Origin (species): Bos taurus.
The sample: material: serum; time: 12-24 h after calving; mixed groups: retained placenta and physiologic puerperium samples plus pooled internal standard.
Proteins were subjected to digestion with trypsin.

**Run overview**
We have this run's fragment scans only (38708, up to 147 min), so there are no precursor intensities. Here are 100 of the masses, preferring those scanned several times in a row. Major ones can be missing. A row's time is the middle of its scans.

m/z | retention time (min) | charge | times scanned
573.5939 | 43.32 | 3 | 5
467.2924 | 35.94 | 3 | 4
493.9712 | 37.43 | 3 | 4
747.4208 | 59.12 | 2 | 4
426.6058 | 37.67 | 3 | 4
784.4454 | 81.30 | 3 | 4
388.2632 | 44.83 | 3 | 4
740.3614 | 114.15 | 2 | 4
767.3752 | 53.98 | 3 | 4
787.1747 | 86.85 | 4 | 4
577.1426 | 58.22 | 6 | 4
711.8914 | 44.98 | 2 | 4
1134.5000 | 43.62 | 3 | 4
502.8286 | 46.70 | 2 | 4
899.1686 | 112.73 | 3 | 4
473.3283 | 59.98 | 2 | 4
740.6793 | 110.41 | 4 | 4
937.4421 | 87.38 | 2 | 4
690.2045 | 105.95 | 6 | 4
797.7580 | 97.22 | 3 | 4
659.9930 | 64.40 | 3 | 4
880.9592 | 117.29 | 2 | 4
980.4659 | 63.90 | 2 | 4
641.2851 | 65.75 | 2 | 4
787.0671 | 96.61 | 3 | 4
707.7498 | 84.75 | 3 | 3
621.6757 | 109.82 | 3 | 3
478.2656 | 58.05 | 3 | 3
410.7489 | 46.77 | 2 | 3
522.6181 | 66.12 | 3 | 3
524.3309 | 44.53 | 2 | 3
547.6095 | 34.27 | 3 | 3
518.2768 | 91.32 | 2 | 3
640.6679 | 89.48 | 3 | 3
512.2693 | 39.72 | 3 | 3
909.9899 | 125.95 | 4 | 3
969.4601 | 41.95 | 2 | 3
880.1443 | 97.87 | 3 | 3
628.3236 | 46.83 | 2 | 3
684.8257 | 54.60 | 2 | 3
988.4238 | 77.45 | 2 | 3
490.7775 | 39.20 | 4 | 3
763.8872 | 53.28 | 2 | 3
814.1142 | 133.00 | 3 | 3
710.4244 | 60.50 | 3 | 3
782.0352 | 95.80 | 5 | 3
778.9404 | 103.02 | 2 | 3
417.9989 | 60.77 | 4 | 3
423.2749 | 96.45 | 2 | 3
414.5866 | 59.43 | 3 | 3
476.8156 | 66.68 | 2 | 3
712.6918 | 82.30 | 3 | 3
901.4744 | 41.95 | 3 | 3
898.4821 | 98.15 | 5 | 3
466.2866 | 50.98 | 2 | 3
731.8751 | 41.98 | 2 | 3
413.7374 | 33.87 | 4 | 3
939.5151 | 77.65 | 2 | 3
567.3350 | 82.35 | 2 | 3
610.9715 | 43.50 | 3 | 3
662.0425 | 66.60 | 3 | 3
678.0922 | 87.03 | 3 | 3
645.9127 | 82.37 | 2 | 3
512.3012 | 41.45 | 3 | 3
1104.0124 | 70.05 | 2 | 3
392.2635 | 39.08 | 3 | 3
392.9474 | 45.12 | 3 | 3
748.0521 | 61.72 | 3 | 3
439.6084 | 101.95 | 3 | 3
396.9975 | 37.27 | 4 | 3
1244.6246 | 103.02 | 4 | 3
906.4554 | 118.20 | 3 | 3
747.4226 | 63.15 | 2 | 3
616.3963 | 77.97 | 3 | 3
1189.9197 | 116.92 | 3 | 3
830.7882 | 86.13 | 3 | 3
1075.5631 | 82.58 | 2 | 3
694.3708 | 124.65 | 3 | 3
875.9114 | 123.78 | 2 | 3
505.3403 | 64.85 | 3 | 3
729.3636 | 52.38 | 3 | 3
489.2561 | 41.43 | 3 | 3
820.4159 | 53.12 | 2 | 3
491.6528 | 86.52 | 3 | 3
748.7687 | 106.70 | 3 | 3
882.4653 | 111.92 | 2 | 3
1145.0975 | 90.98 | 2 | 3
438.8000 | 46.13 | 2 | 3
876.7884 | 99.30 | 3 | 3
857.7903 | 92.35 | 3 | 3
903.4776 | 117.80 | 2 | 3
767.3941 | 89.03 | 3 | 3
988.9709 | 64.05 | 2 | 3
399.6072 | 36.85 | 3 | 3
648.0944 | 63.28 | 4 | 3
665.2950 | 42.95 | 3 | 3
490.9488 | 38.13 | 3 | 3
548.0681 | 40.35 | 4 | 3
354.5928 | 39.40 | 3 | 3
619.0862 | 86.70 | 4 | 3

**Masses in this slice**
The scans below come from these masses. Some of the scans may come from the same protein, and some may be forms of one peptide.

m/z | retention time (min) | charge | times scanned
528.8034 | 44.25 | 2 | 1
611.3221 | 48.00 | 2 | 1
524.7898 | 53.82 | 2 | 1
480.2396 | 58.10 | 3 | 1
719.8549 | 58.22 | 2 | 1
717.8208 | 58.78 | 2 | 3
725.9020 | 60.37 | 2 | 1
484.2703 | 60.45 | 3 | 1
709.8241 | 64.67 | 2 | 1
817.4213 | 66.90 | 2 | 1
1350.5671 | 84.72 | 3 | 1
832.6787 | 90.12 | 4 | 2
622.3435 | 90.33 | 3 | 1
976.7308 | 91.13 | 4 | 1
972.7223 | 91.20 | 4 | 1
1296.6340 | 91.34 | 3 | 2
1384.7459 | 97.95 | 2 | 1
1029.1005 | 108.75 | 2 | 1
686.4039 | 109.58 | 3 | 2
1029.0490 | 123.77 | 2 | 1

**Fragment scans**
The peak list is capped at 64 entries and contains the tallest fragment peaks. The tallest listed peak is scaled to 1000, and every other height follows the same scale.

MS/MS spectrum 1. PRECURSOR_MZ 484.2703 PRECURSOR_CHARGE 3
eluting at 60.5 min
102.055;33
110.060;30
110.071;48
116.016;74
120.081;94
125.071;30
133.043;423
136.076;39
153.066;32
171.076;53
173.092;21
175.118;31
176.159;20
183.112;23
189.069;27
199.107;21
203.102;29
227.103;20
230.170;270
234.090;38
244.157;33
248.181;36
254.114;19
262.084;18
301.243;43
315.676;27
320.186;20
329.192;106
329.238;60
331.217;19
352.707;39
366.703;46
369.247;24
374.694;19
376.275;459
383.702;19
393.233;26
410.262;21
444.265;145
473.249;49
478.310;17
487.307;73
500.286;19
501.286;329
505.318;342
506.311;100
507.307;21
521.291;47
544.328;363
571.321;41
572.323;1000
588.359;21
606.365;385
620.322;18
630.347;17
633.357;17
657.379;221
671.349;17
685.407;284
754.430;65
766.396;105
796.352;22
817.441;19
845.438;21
Identified fragments: E immonium 102.055, C(cam) immonium 133.043, tag ion 230.170, internal C[Carbamidomethyl]T-CO 234.090, y2-H2O 2+ 244.157, internal C[Carbamidomethyl]T 262.084, a1 301.243, b1 329.238, y4-H2O 2+ 374.694, y1 376.275, y4 2+ 383.702, b2 444.265, y2-H2O 487.307, b3 501.286, y2 505.318, a4 544.328, b4 572.323, y3-H2O 588.359, y3 606.365, b5 685.407, y4 766.396, a6 817.441, b6 845.438
First choice: [TMT6plex]-VDGALC[Carbamidomethyl]TEK[TMT6plex]
Certainty: 99%
Source protein: Hemopexin (HPX, Q3SZV7)

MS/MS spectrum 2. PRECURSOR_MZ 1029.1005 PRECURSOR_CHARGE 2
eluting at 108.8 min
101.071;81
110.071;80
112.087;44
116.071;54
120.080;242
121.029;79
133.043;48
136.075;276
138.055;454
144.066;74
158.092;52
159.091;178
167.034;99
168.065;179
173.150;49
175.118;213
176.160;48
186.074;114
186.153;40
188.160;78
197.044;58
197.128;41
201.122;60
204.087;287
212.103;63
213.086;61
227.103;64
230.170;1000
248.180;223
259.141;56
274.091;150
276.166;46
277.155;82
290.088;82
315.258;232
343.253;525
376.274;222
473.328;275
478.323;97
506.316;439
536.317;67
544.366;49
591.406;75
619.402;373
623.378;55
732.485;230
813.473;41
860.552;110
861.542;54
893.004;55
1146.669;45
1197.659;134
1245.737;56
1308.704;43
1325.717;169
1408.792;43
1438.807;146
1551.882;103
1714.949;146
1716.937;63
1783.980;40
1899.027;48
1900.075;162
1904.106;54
Identified fragments: Q immonium 101.071, R-NH3 immonium 112.087, F immonium 120.080, Y immonium 136.075, y1-NH3 158.092, y1 175.118, tag ion 230.170, y2-NH3 259.141, y2 276.166, internal YL 277.155, a1 315.258, b1 343.253, a2 478.323, b2 506.316, y4 536.317, a3 591.406, b3 619.402, b4 732.485, b8 1146.669, y10 1197.659, b9 1245.737, y11 1325.717, b10 1408.792, y12 1438.807, y13 1551.882, y14 1714.949
First choice: [TMT6plex]-LYLIQGTQVYIFLTR
Certainty: 99%
Source protein: Hemopexin (HPX, Q3SZV7)

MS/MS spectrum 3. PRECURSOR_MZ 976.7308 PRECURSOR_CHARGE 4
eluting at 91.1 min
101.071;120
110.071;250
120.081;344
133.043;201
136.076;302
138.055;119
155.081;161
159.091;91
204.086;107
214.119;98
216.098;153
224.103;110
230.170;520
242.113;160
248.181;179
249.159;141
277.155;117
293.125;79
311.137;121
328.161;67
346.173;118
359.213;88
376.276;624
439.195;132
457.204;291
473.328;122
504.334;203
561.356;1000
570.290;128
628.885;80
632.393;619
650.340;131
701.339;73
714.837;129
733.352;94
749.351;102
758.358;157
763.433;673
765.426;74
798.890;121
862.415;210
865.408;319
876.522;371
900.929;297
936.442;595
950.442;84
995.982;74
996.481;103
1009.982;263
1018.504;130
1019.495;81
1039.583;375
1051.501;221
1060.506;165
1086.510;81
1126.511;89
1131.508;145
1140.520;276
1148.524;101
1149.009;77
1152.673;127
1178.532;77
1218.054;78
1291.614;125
Identified fragments: Q immonium 101.071, H immonium 110.071, F immonium 120.081, C(cam) immonium 133.043, Y immonium 136.076, internal SQ 216.098, internal GSP-H2O 224.103, tag ion 230.170, internal GSP 242.113, internal LY-CO 249.159, internal LY 277.155, b1 359.213, y1 376.276, internal HSVD 439.195, y2 504.334, y3 561.356, y4 632.393, b4 650.340, b11 2+ 714.837, b12-H2O 2+ 749.351, b12 2+ 758.358, y5 763.433, b13-H2O 2+ 798.890, b6 862.415, b14 2+ 865.408, y6 876.522, b15 2+ 900.929, b16 2+ 936.442, b17 2+ 1009.982, b8 1018.504, y7 1039.583, b18-H2O 2+ 1051.501, b18 2+ 1060.506, b19-H2O 2+ 1131.508, b19 2+ 1140.520, y8 1152.673, b9 1178.532, b10 1291.614
First choice: [TMT6plex]-EFGSPDGVC[Carbamidomethyl]LHSVDAAFTC[Carbamidomethyl]P[Oxidation]GSSQLYIMAGQK[TMT6plex]
Certainty: 90%
Source protein: Hemopexin (HPX, Q3SZV7)

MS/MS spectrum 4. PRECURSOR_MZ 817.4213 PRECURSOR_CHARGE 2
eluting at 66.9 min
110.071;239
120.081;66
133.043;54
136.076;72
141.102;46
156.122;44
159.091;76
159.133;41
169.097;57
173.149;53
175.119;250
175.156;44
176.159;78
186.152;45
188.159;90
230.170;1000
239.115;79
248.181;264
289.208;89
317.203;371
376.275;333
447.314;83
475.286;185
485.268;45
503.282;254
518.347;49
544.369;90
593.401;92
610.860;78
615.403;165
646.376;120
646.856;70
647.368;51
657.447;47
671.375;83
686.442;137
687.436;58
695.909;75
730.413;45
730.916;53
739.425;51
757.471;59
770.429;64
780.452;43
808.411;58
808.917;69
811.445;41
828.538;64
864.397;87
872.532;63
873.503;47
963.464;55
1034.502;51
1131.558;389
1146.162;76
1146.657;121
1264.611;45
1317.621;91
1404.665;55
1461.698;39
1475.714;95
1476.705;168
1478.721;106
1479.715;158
Identified fragments: C(cam) immonium 133.043, W immonium 159.091, y1 175.119, tag ion 230.170, a1 289.208, b1 317.203, a2 475.286, b2-H2O 485.268, b2 503.282, b4 671.375, b5 770.429, precursor-H2O 2+ 808.411, precursor-NH3 2+ 808.917, y8 864.397, y9 963.464, y10 1034.502, y11 1131.558, y12 1317.621
First choice: [TMT6plex]-SWPAVGNC[Carbamidomethyl]SSAIR
Certainty: 99%
Source protein: Hemopexin (HPX, Q3SZV7)

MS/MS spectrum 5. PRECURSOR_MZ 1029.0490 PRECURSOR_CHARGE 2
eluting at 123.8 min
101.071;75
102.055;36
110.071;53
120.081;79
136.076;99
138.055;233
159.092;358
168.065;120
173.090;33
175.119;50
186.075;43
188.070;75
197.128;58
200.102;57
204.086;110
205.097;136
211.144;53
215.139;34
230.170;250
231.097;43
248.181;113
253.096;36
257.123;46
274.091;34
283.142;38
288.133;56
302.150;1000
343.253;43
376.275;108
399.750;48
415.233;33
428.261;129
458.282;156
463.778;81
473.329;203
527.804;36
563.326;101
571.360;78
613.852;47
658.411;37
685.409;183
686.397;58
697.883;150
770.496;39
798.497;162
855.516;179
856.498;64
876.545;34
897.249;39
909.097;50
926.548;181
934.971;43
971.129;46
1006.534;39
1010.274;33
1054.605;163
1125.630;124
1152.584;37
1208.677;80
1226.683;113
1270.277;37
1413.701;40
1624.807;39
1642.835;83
Identified fragments: Q immonium 101.071, E immonium 102.055, W immonium 159.092, internal AT 173.090, internal AQ 200.102, y1 205.097, internal LP 211.144, tag ion 230.170, internal TE 231.097, internal GAQ 257.123, internal TW 288.133, y2 302.150, b1 343.253, y3 415.233, b2 458.282, b3 571.360, b4 685.409, a5 770.496, b5 798.497, b6 855.516, b7 926.548, b8 1054.605, b9 1125.630, b10-H2O 1208.677, b10 1226.683, b13 1642.835
First choice: [TMT6plex]-LDLNLGAQATWTELPW
Certainty: 99%
Source protein: Hemopexin (HPX, Q3SZV7)

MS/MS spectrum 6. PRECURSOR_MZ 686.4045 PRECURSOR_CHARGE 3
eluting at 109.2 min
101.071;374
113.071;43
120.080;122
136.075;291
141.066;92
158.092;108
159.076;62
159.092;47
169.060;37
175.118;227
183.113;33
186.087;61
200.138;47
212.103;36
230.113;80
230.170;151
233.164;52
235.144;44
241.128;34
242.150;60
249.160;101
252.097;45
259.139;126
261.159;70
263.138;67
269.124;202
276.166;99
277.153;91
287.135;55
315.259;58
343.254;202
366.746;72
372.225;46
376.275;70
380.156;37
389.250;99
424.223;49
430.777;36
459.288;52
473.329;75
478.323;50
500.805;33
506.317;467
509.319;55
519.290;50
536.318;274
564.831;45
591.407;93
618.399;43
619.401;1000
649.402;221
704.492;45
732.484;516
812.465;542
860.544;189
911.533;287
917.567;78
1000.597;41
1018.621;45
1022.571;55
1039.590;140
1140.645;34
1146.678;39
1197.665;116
The same neutral mass as scan 2, at another charge and at about the same time. The peaks in common include that scan's b2, b3, b4, b8, y1, y2, y4 and y10.
Identified fragments: Q immonium 101.071, F immonium 120.080, Y immonium 136.075, internal GT-H2O 141.066, y1-NH3 158.092, internal GT 159.076, y1 175.118, internal QG 186.087, internal TQ-H2O 212.103, internal TQ 230.113, tag ion 230.170, internal IF-CO 233.164, internal VY-CO 235.144, internal IQ 242.150, internal YL-CO 249.160, y2-NH3 259.139, internal IF 261.159, internal VY 263.138, internal QGT-H2O 269.124, y2 276.166, internal YL 277.153, internal QGT 287.135, a1 315.259, b1 343.254, y3-NH3 372.225, y3 389.250, internal YIF 424.223, a2 478.323, b2 506.317, y4-NH3 519.290, y4 536.318, a3 591.407, b3 619.401, y5 649.402, a4 704.492, b4 732.484, y6 812.465, b5 860.544, y7 911.533, b6 917.567, b7-H2O 1000.597, b7 1018.621, y8-NH3 1022.571, y8 1039.590, y9 1140.645, b8 1146.678, y10 1197.665
First choice: [TMT6plex]-LYLIQGTQVYIFLTR
Certainty: 99%
Source protein: Hemopexin (HPX, Q3SZV7)

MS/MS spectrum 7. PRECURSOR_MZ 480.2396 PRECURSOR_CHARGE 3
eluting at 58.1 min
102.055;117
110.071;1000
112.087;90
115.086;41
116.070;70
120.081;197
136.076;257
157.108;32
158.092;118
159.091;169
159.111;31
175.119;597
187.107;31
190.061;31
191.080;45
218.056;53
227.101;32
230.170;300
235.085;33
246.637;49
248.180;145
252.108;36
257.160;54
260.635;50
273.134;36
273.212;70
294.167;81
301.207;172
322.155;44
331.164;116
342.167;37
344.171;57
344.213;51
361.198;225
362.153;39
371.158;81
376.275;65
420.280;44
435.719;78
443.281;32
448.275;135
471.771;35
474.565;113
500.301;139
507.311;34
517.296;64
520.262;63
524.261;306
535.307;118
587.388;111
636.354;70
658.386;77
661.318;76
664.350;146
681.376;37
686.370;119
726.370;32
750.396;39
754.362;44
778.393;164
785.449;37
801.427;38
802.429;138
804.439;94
Identified fragments: E immonium 102.055, H immonium 110.071, R-NH3 immonium 112.087, F immonium 120.081, Y immonium 136.076, y1-H2O 157.108, y1-NH3 158.092, W immonium 159.091, y1 175.119, tag ion 230.170, internal NH 252.108, a1 273.212, b1 301.207, y4 2+ 331.164, y2-NH3 344.171, y2 361.198, a2 420.280, b2 448.275, precursor-NH3 3+ 474.565, a3 507.311, b3-H2O 517.296, y3 524.261, b3 535.307, a4 636.354, y4 661.318, b4 664.350, a5 750.396, b5 778.393
First choice: [TMT6plex]-AFSENHYWR
Certainty: 99%
Source protein: Hemopexin (HPX, Q3SZV7)

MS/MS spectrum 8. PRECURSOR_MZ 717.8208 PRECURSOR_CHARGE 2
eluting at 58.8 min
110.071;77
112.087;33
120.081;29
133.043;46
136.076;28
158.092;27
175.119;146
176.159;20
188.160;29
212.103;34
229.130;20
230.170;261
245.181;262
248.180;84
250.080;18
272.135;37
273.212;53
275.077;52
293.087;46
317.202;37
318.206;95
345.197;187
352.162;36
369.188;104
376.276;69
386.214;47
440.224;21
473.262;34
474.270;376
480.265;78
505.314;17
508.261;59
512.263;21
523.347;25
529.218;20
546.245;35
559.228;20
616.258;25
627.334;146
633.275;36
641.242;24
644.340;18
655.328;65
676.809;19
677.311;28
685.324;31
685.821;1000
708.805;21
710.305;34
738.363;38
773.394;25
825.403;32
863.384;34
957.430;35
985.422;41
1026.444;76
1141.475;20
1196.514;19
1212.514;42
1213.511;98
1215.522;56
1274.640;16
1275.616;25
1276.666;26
Identified fragments: R-NH3 immonium 112.087, F immonium 120.081, C(cam) immonium 133.043, Y immonium 136.076, y1-NH3 158.092, y1 175.119, tag ion 230.170, y2-NH3 272.135, a1 317.202, b1 345.197, y3-NH3 369.188, y3 386.214, a2 480.265, b2 508.261, y4-NH3 529.218, y4 546.245, a3 627.334, y5 633.275, b3 655.328, precursor-CH4SO 2+ 685.821, b4-CH4SO 738.363, b5-CH4SO 825.403, y7-CH4SO 863.384, b6-CH4SO 985.422, y8-CH4SO 1026.444
First choice: [TMT6plex]-DYFM[Oxidation]SC[Carbamidomethyl]PNR
Certainty: 99%
Source protein: Hemopexin (HPX, Q3SZV7)

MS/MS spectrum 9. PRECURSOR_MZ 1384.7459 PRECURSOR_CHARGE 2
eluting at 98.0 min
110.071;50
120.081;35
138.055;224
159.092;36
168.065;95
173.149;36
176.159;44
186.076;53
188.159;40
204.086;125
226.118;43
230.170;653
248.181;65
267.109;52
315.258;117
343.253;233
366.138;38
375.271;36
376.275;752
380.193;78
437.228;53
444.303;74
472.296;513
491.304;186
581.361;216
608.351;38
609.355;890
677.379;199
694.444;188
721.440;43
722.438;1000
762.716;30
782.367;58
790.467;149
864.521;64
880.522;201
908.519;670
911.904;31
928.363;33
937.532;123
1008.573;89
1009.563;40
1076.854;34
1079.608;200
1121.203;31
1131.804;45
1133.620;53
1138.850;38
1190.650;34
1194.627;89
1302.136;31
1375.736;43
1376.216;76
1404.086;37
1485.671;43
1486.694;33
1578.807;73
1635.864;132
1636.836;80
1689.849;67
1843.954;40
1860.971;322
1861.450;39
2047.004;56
Identified fragments: H immonium 110.071, F immonium 120.081, W immonium 159.092, internal PQ 226.118, tag ion 230.170, internal EH 267.109, a1 315.258, b1 343.253, y1 376.275, internal EHL 380.193, internal HLW 437.228, a2 444.303, b2 472.296, y2 491.304, a3 581.361, b3 609.355, y3 677.379, a4 694.444, b4 722.438, y4 790.467, a5 880.522, b5 908.519, y5 937.532, y6 1008.573, y7 1079.608, b7 1133.620, b8 1190.650, y8 1194.627, precursor-H2O 2+ 1375.736, precursor-NH3 2+ 1376.216, y13 1635.864, y15-NH3 1843.954, y15 1860.971
First choice: [TMT6plex]-IEHLWPQGPSTVDAAFLWDK[TMT6plex]
Certainty: 99%
Source protein: Hemopexin (HPX, Q3SZV7)

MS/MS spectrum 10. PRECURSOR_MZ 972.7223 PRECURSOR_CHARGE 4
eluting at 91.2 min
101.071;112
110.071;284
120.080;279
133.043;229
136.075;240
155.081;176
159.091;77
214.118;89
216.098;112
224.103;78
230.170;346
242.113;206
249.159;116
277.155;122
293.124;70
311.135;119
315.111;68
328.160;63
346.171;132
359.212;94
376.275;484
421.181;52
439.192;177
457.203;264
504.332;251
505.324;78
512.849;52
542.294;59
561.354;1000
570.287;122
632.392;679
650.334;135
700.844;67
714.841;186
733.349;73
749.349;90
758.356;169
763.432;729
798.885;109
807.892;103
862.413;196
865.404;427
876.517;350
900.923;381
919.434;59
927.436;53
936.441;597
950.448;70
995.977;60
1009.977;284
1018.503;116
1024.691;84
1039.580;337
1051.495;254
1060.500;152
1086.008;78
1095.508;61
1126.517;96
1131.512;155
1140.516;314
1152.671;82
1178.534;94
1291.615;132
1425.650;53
Compared with scan 3, this peptide measures about 16.03 Da lighter. Recurring here: that scan's y1, y2, y3, y4, y5, y6, y7 and y8.
Identified fragments: Q immonium 101.071, H immonium 110.071, F immonium 120.080, C(cam) immonium 133.043, Y immonium 136.075, internal PG 155.081, internal SQ 216.098, internal GSP-H2O 224.103, tag ion 230.170, internal GSP 242.113, internal LY-CO 249.159, internal LY 277.155, internal C[Carbamidomethyl]PG 315.111, b1 359.212, y1 376.275, internal HSVD 439.192, internal PGSSQ 457.203, y2 504.332, y3 561.354, internal PGSSQL 570.287, y4 632.392, b4 650.334, b11 2+ 714.841, b12-H2O 2+ 749.349, b12 2+ 758.356, y5 763.432, b13-H2O 2+ 798.885, b13 2+ 807.892, b6 862.413, b14 2+ 865.404, y6 876.517, b15 2+ 900.923, b7 919.434, b16-H2O 2+ 927.436, b16 2+ 936.441, b17 2+ 1009.977, b8 1018.503, y7 1039.580, b18-H2O 2+ 1051.495, b18 2+ 1060.500, b19-H2O 2+ 1131.512, b19 2+ 1140.516, y8 1152.671, b9 1178.534, b10 1291.615
First choice: [TMT6plex]-EFGSPDGVC[Carbamidomethyl]LHSVDAAFTC[Carbamidomethyl]PGSSQLYIMAGQK[TMT6plex]
Certainty: 99%
Source protein: Hemopexin (HPX, Q3SZV7)

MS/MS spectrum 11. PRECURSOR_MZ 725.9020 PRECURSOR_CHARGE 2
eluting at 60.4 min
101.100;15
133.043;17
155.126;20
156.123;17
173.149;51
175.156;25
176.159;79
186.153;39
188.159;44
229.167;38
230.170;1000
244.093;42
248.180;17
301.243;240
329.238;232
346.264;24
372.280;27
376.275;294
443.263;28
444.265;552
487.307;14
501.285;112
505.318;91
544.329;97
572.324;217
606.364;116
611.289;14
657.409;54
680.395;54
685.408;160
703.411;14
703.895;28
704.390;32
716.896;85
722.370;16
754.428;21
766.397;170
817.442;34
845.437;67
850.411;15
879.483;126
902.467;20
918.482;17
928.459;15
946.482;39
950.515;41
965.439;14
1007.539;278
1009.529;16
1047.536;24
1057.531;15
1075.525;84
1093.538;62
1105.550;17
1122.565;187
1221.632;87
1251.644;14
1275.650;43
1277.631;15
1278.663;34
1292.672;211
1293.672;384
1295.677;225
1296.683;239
Same neutral mass as scan 1, in a different charge state and at about the same time. Recurring here: that scan's b3, b4, b5, b6, y1, y2, y3 and y4.
Identified fragments: C(cam) immonium 133.043, tag ion 230.170, internal DGA 244.093, a1 301.243, b1 329.238, y1 376.275, b2 444.265, y2-H2O 487.307, b3 501.285, y2 505.318, a4 544.329, b4 572.324, y3 606.364, a5 657.409, b5 685.408, precursor-H2O 2+ 716.896, y4 766.397, a6 817.442, b6 845.437, y5 879.483, b7 946.482, y6 950.515, y7 1007.539, a8 1047.536, b8 1075.525, y8 1122.565
First choice: [TMT6plex]-VDGALC[Carbamidomethyl]TEK[TMT6plex]
Certainty: 99%
Source protein: Hemopexin (HPX, Q3SZV7)

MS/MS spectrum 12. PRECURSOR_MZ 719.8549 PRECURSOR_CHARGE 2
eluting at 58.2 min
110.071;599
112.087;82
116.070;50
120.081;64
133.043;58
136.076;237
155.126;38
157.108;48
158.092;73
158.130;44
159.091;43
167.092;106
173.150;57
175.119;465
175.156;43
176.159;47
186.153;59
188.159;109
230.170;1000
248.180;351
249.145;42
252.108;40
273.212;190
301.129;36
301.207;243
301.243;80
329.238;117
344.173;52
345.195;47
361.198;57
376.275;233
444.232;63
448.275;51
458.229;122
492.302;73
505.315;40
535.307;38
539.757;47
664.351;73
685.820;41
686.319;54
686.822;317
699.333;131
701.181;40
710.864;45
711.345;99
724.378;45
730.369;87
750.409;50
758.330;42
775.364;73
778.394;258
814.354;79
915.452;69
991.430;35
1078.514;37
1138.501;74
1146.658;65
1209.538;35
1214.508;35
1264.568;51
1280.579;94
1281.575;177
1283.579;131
The same neutral mass as scan 7, in a different charge state and at about the same time. Recurring here: scan 7's b1, b2, b3, b4, b5, y1 and y2.
Identified fragments: H immonium 110.071, R-NH3 immonium 112.087, F immonium 120.081, Y immonium 136.076, y1-H2O 157.108, y1-NH3 158.092, W immonium 159.091, y1 175.119, tag ion 230.170, internal NH 252.108, a1 273.212, internal HY 301.129, b1 301.207, y2-NH3 344.173, y2 361.198, b2 448.275, b6 2+ 458.229, b3 535.307, b7 2+ 539.757, b4 664.351, precursor-NH3 2+ 711.345, y5-NH3 758.330, y5 775.364, b5 778.394, b6 915.452, y7 991.430, b7 1078.514, y8 1138.501
First choice: [TMT6plex]-AFSENHYWR
Certainty: 99%
Source protein: Hemopexin (HPX, Q3SZV7)

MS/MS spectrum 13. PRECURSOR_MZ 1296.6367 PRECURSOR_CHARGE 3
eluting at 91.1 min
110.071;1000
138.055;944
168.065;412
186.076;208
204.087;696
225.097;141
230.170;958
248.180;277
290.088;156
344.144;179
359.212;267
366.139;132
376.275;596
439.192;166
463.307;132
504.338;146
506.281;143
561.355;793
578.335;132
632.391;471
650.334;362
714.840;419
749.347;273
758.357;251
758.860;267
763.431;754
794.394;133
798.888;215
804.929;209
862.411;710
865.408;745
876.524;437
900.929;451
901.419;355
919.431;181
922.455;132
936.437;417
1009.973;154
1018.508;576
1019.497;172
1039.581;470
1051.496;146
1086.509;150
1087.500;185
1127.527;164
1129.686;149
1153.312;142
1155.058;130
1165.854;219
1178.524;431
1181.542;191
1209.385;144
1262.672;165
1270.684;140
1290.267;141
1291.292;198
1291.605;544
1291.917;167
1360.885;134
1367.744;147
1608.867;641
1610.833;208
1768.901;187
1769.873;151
The same neutral mass as scan 10, at another charge and at about the same time. The peaks in common include scan 10's b17 2+, y1, y2, y3, y4, y5, y6 and y7.
Identified fragments: H immonium 110.071, internal HS 225.097, tag ion 230.170, b1 359.212, y1 376.275, internal HSVD 439.192, y2 504.338, b2 506.281, y3 561.355, y4 632.391, b4 650.334, b11 2+ 714.840, b12-H2O 2+ 749.347, b12 2+ 758.357, b12 2+ 13C 758.860, y5 763.431, b13-H2O 2+ 798.888, y13 2+ 804.929, b6 862.411, b14 2+ 865.408, y6 876.524, b15 2+ 900.929, b7-H2O 901.419, b7 919.431, b16 2+ 936.437, b17 2+ 1009.973, b8 1018.508, y7 1039.581, b18-H2O 2+ 1051.496, b9 1178.524, b10 1291.605, y10 1367.744, y13 1608.867, y14 1768.901
First choice: [TMT6plex]-EFGSPDGVC[Carbamidomethyl]LHSVDAAFTC[Carbamidomethyl]PGSSQLYIMAGQK[TMT6plex]
Certainty: 99%
Source protein: Hemopexin (HPX, Q3SZV7)

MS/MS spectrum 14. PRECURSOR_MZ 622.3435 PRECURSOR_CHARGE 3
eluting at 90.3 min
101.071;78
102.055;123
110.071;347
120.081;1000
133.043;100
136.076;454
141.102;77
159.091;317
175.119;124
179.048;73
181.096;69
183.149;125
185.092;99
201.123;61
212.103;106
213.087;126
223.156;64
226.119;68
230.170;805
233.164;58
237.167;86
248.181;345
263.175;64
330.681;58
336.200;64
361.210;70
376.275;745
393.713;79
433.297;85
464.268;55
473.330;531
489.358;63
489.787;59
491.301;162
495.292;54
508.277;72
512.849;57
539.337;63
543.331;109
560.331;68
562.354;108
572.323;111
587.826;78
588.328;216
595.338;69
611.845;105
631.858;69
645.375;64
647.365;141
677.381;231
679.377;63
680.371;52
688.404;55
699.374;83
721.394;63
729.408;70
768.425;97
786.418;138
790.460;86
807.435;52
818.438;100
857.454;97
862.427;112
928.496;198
Compared with scan 9, this peptide measures about 903.47 Da lighter. Shared peaks include that scan's y1, y2, y3 and y4.
Identified fragments: F immonium 120.081, W immonium 159.091, tag ion 230.170, y3-NH3 2+ 330.681, y1 376.275, y2 491.301, b4 572.323, y3 677.381, b6 786.418, y4 790.460, b7 857.454, b8 928.496
First choice: [TMT6plex]-GPSTVDAAFLWDK[TMT6plex]
Certainty: 99%
Source protein: Hemopexin (HPX, Q3SZV7)

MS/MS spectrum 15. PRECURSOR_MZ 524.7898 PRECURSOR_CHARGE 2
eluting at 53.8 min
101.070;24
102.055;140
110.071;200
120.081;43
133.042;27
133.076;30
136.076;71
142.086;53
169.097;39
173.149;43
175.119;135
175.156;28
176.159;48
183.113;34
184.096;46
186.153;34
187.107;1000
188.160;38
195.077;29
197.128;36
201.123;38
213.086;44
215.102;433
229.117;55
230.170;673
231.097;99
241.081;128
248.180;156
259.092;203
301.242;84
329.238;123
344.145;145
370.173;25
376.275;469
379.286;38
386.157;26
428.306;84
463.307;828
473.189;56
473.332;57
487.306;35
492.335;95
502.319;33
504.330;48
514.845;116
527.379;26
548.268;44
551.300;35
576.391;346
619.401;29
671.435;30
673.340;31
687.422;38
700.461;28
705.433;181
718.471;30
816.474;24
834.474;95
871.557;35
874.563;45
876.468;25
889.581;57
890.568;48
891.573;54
Identified fragments: E immonium 102.055, internal LS-H2O 183.113, a2 187.107, internal LS 201.123, b2 215.102, internal VE 229.117, tag ion 230.170, internal EE-CO 231.097, internal EE-H2O 241.081, internal EE 259.092, b3 344.145, y1 376.275, y2 463.307, b4 473.189, y3 576.391, y4-H2O 687.422, y4 705.433, y5 834.474
First choice: DVEELSK[TMT6plex]
Certainty: 98%
Source protein: Hemopexin (HPX, Q3SZV7)

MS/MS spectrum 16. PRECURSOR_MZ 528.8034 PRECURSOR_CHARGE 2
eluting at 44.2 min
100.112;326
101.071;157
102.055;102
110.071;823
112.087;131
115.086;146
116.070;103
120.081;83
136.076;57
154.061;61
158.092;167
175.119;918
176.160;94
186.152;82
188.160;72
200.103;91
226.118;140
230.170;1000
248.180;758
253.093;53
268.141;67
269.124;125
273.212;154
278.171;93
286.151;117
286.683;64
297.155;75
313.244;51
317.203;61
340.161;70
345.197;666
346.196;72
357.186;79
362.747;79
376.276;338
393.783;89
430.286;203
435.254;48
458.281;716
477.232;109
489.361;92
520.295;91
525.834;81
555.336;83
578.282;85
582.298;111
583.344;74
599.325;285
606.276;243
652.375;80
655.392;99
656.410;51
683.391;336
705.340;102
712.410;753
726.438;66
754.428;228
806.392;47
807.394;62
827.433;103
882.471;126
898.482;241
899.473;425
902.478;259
Identified fragments: Q immonium 101.071, R-NH3 immonium 112.087, y1-NH3 158.092, y1 175.119, tag ion 230.170, y2-NH3 286.151, internal PQA 297.155, a1 317.203, b1 345.197, y3-NH3 357.186, a2 430.286, b2 458.281, precursor-NH3 2+ 520.295, b3 555.336, y5-NH3 582.298, y5 599.325, b4 683.391, y6 712.410, a5 726.438, b5 754.428
First choice: [TMT6plex]-DLPQAQR
Certainty: 99%
Source protein: Hemopexin (HPX, Q3SZV7)

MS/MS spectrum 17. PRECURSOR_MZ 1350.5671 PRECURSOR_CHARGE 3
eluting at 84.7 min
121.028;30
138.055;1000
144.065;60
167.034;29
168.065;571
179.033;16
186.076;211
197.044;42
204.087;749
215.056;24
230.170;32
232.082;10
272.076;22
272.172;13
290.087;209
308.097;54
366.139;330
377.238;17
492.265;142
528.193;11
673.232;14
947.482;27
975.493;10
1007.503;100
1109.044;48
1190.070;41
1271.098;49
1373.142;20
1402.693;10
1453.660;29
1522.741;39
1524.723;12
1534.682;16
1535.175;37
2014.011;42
Identified fragments: oxonium HexNAc fragment 138.055, oxonium HexNAc fragment 144.065, oxonium HexNAc-2H2O 168.065, oxonium HexNAc-H2O 186.076, oxonium HexNAc 204.087, tag ion 230.170, y2 272.172, oxonium NeuGc-H2O 290.087, oxonium NeuGc 308.097, oxonium HexHexNAc 366.139, b1 377.238, b2 492.265, oxonium Hex2HexNAc 528.193, b7 975.493, Y1 2+ 1007.503, Y2 2+ 1109.044, Y3 2+ 1190.070, Y4 2+ 1271.098, b12-NH3 1522.741, Y1 2014.011
First choice: [TMT6plex]-FDPVTGEVN[Glycan:HexNAc4Hex5NeuGc2]STYPR with an M+2 precursor
Certainty: 90%
Source protein: Hemopexin (HPX, Q3SZV7)

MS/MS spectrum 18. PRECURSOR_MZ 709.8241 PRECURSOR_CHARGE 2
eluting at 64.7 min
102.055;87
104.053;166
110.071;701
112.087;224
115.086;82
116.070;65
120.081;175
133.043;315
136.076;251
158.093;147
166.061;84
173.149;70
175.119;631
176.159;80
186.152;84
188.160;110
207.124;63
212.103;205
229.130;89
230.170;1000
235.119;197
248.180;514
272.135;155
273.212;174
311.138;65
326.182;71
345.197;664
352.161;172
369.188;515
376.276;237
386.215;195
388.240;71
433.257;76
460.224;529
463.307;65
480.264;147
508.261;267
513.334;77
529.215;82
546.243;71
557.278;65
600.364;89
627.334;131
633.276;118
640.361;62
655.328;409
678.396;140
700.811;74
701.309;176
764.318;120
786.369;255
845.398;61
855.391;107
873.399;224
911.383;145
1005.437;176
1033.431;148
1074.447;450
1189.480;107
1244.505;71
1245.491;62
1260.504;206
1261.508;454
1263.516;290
Relative to scan 8, this peptide measures about 15.99 Da lighter. Shared peaks include scan 8's b1, b2, b3, y1, y3, y4 and y5.
Identified fragments: M immonium 104.053, R-NH3 immonium 112.087, F immonium 120.081, C(cam) immonium 133.043, Y immonium 136.076, y1-NH3 158.093, y1 175.119, internal PN 212.103, tag ion 230.170, y2-NH3 272.135, internal YF 311.138, b1 345.197, y3-NH3 369.188, y3 386.215, a2 480.264, b2 508.261, y4-NH3 529.215, y4 546.243, a3 627.334, y5 633.276, b3 655.328, precursor-H2O 2+ 700.811, precursor-NH3 2+ 701.309, y6 764.318, b4 786.369, b5-H2O 855.391, b5 873.399, y7 911.383, a6 1005.437, b6 1033.431, y8 1074.447
First choice: [TMT6plex]-DYFMSC[Carbamidomethyl]PNR
Certainty: 99%
Source protein: Hemopexin (HPX, Q3SZV7)

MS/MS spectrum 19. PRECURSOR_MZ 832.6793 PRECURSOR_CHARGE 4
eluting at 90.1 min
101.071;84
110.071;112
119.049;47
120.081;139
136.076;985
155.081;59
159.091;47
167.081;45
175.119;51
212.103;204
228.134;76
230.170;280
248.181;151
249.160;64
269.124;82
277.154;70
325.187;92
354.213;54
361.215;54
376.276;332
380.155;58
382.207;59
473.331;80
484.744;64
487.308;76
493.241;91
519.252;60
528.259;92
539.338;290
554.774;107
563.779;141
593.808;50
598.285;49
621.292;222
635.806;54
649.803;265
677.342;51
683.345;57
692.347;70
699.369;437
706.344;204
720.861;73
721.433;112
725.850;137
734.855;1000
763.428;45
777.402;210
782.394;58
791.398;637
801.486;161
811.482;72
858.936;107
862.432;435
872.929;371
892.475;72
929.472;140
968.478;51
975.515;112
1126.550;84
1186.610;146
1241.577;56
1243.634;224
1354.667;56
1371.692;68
Identified fragments: Q immonium 101.071, H immonium 110.071, Y immonium 136.076, internal GP 155.081, internal PN 212.103, internal VQ 228.134, tag ion 230.170, internal LY-CO 249.160, internal GPN 269.124, internal LY 277.154, internal PNL 325.187, b5 2+ 361.215, y1 376.276, internal VQGP 382.207, b7 2+ 484.744, b3 487.308, b8-H2O 2+ 519.252, b8 2+ 528.259, y2 539.338, b9-H2O 2+ 554.774, b9 2+ 563.779, y7 2+ 593.808, b10 2+ 621.292, b11 2+ 649.803, y3 699.369, b12 2+ 706.344, b13-H2O 2+ 725.850, b13 2+ 734.855, b14-H2O 2+ 782.394, b14 2+ 791.398, y4 862.432, b15 2+ 872.929, b16 2+ 929.472, b7 968.478, y5 975.515, b9 1126.550, y7 1186.610, b10 1241.577, y8 1243.634, y9-NH3 1354.667, y9 1371.692
First choice: [TMT6plex]-SLGPHSC[Carbamidomethyl]SAN[Deamidated]GLGLYLVQGPNLYC[Carbamidomethyl]YK[TMT6plex]
Certainty: 99%
Source protein: Hemopexin (HPX, Q3SZV7)

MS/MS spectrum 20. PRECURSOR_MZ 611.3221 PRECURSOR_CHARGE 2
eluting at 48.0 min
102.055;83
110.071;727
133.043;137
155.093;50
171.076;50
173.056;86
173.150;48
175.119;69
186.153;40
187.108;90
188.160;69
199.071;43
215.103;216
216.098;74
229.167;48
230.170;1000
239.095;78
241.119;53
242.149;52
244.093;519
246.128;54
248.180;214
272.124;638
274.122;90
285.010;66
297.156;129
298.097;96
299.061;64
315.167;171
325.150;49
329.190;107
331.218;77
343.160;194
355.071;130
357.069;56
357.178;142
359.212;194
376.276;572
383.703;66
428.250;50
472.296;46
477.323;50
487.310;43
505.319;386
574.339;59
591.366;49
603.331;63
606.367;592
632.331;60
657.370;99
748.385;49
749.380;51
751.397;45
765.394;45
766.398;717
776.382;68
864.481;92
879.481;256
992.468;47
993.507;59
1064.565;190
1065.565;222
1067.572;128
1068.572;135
Compared with scan 1, the neutral mass is about 229.16 Da lighter. Shared peaks include that scan's y1, y2, y3, y4 and y4 2+. Moved by the same mass: that scan's b2 to 215.103, b3 to 272.124, b4 to 343.160.
Identified fragments: E immonium 102.055, C(cam) immonium 133.043, a2 187.108, b2 215.103, tag ion 230.170, internal GAL 242.149, internal DGA 244.093, b3 272.124, a4 315.167, b4-H2O 325.150, b4 343.160, internal DGAL 357.178, y1 376.276, y4 2+ 383.703, y2-H2O 487.310, y2 505.319, y3 606.367, y4-H2O 748.385, y4 766.398, y5 879.481
First choice: VDGALC[Carbamidomethyl]TEK[TMT6plex]
Certainty: 99%
Source protein: Hemopexin (HPX, Q3SZV7)

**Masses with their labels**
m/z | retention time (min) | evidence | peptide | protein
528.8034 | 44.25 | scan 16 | [TMT6plex]-DLPQAQR | HPX
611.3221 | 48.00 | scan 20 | VDGALC[Carbamidomethyl]TEK[TMT6plex] | HPX
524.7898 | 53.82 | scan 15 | DVEELSK[TMT6plex] | HPX
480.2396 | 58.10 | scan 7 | [TMT6plex]-AFSENHYWR | HPX
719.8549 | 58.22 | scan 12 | [TMT6plex]-AFSENHYWR | HPX
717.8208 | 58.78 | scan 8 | [TMT6plex]-DYFM[Oxidation]SC[Carbamidomethyl]PNR | HPX
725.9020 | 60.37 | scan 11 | [TMT6plex]-VDGALC[Carbamidomethyl]TEK[TMT6plex] | HPX
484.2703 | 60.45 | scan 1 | [TMT6plex]-VDGALC[Carbamidomethyl]TEK[TMT6plex] | HPX
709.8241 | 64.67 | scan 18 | [TMT6plex]-DYFMSC[Carbamidomethyl]PNR | HPX
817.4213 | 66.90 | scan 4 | [TMT6plex]-SWPAVGNC[Carbamidomethyl]SSAIR | HPX
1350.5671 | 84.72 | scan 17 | [TMT6plex]-FDPVTGEVN[Glycan:HexNAc4Hex5NeuGc2]STYPR with an M+2 precursor | HPX
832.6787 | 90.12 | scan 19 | [TMT6plex]-SLGPHSC[Carbamidomethyl]SAN[Deamidated]GLGLYLVQGPNLYC[Carbamidomethyl]YK[TMT6plex] | HPX
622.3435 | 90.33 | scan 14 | [TMT6plex]-GPSTVDAAFLWDK[TMT6plex] | HPX
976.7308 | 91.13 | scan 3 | [TMT6plex]-EFGSPDGVC[Carbamidomethyl]LHSVDAAFTC[Carbamidomethyl]P[Oxidation]GSSQLYIMAGQK[TMT6plex] | HPX
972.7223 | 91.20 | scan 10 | [TMT6plex]-EFGSPDGVC[Carbamidomethyl]LHSVDAAFTC[Carbamidomethyl]PGSSQLYIMAGQK[TMT6plex] | HPX
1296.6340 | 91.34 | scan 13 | [TMT6plex]-EFGSPDGVC[Carbamidomethyl]LHSVDAAFTC[Carbamidomethyl]PGSSQLYIMAGQK[TMT6plex] | HPX
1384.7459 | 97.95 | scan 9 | [TMT6plex]-IEHLWPQGPSTVDAAFLWDK[TMT6plex] | HPX
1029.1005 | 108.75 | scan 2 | [TMT6plex]-LYLIQGTQVYIFLTR | HPX
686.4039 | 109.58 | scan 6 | [TMT6plex]-LYLIQGTQVYIFLTR | HPX
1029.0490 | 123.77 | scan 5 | [TMT6plex]-LDLNLGAQATWTELPW | HPX

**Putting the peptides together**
- Scans 1, 2, 3, 4, 5, 6, 7, 8, 9, 10, 11, 12, 13, 14, 15, 16, 17, 18, 19 and 20: 13 peptides of Hemopexin (HPX, Q3SZV7). These scans cover residues 182-194, 210-223, 227-235, 269-277, 290-309, 311-325, 341-372, 376-391, 396-437 and 440-446 of its 459 residues.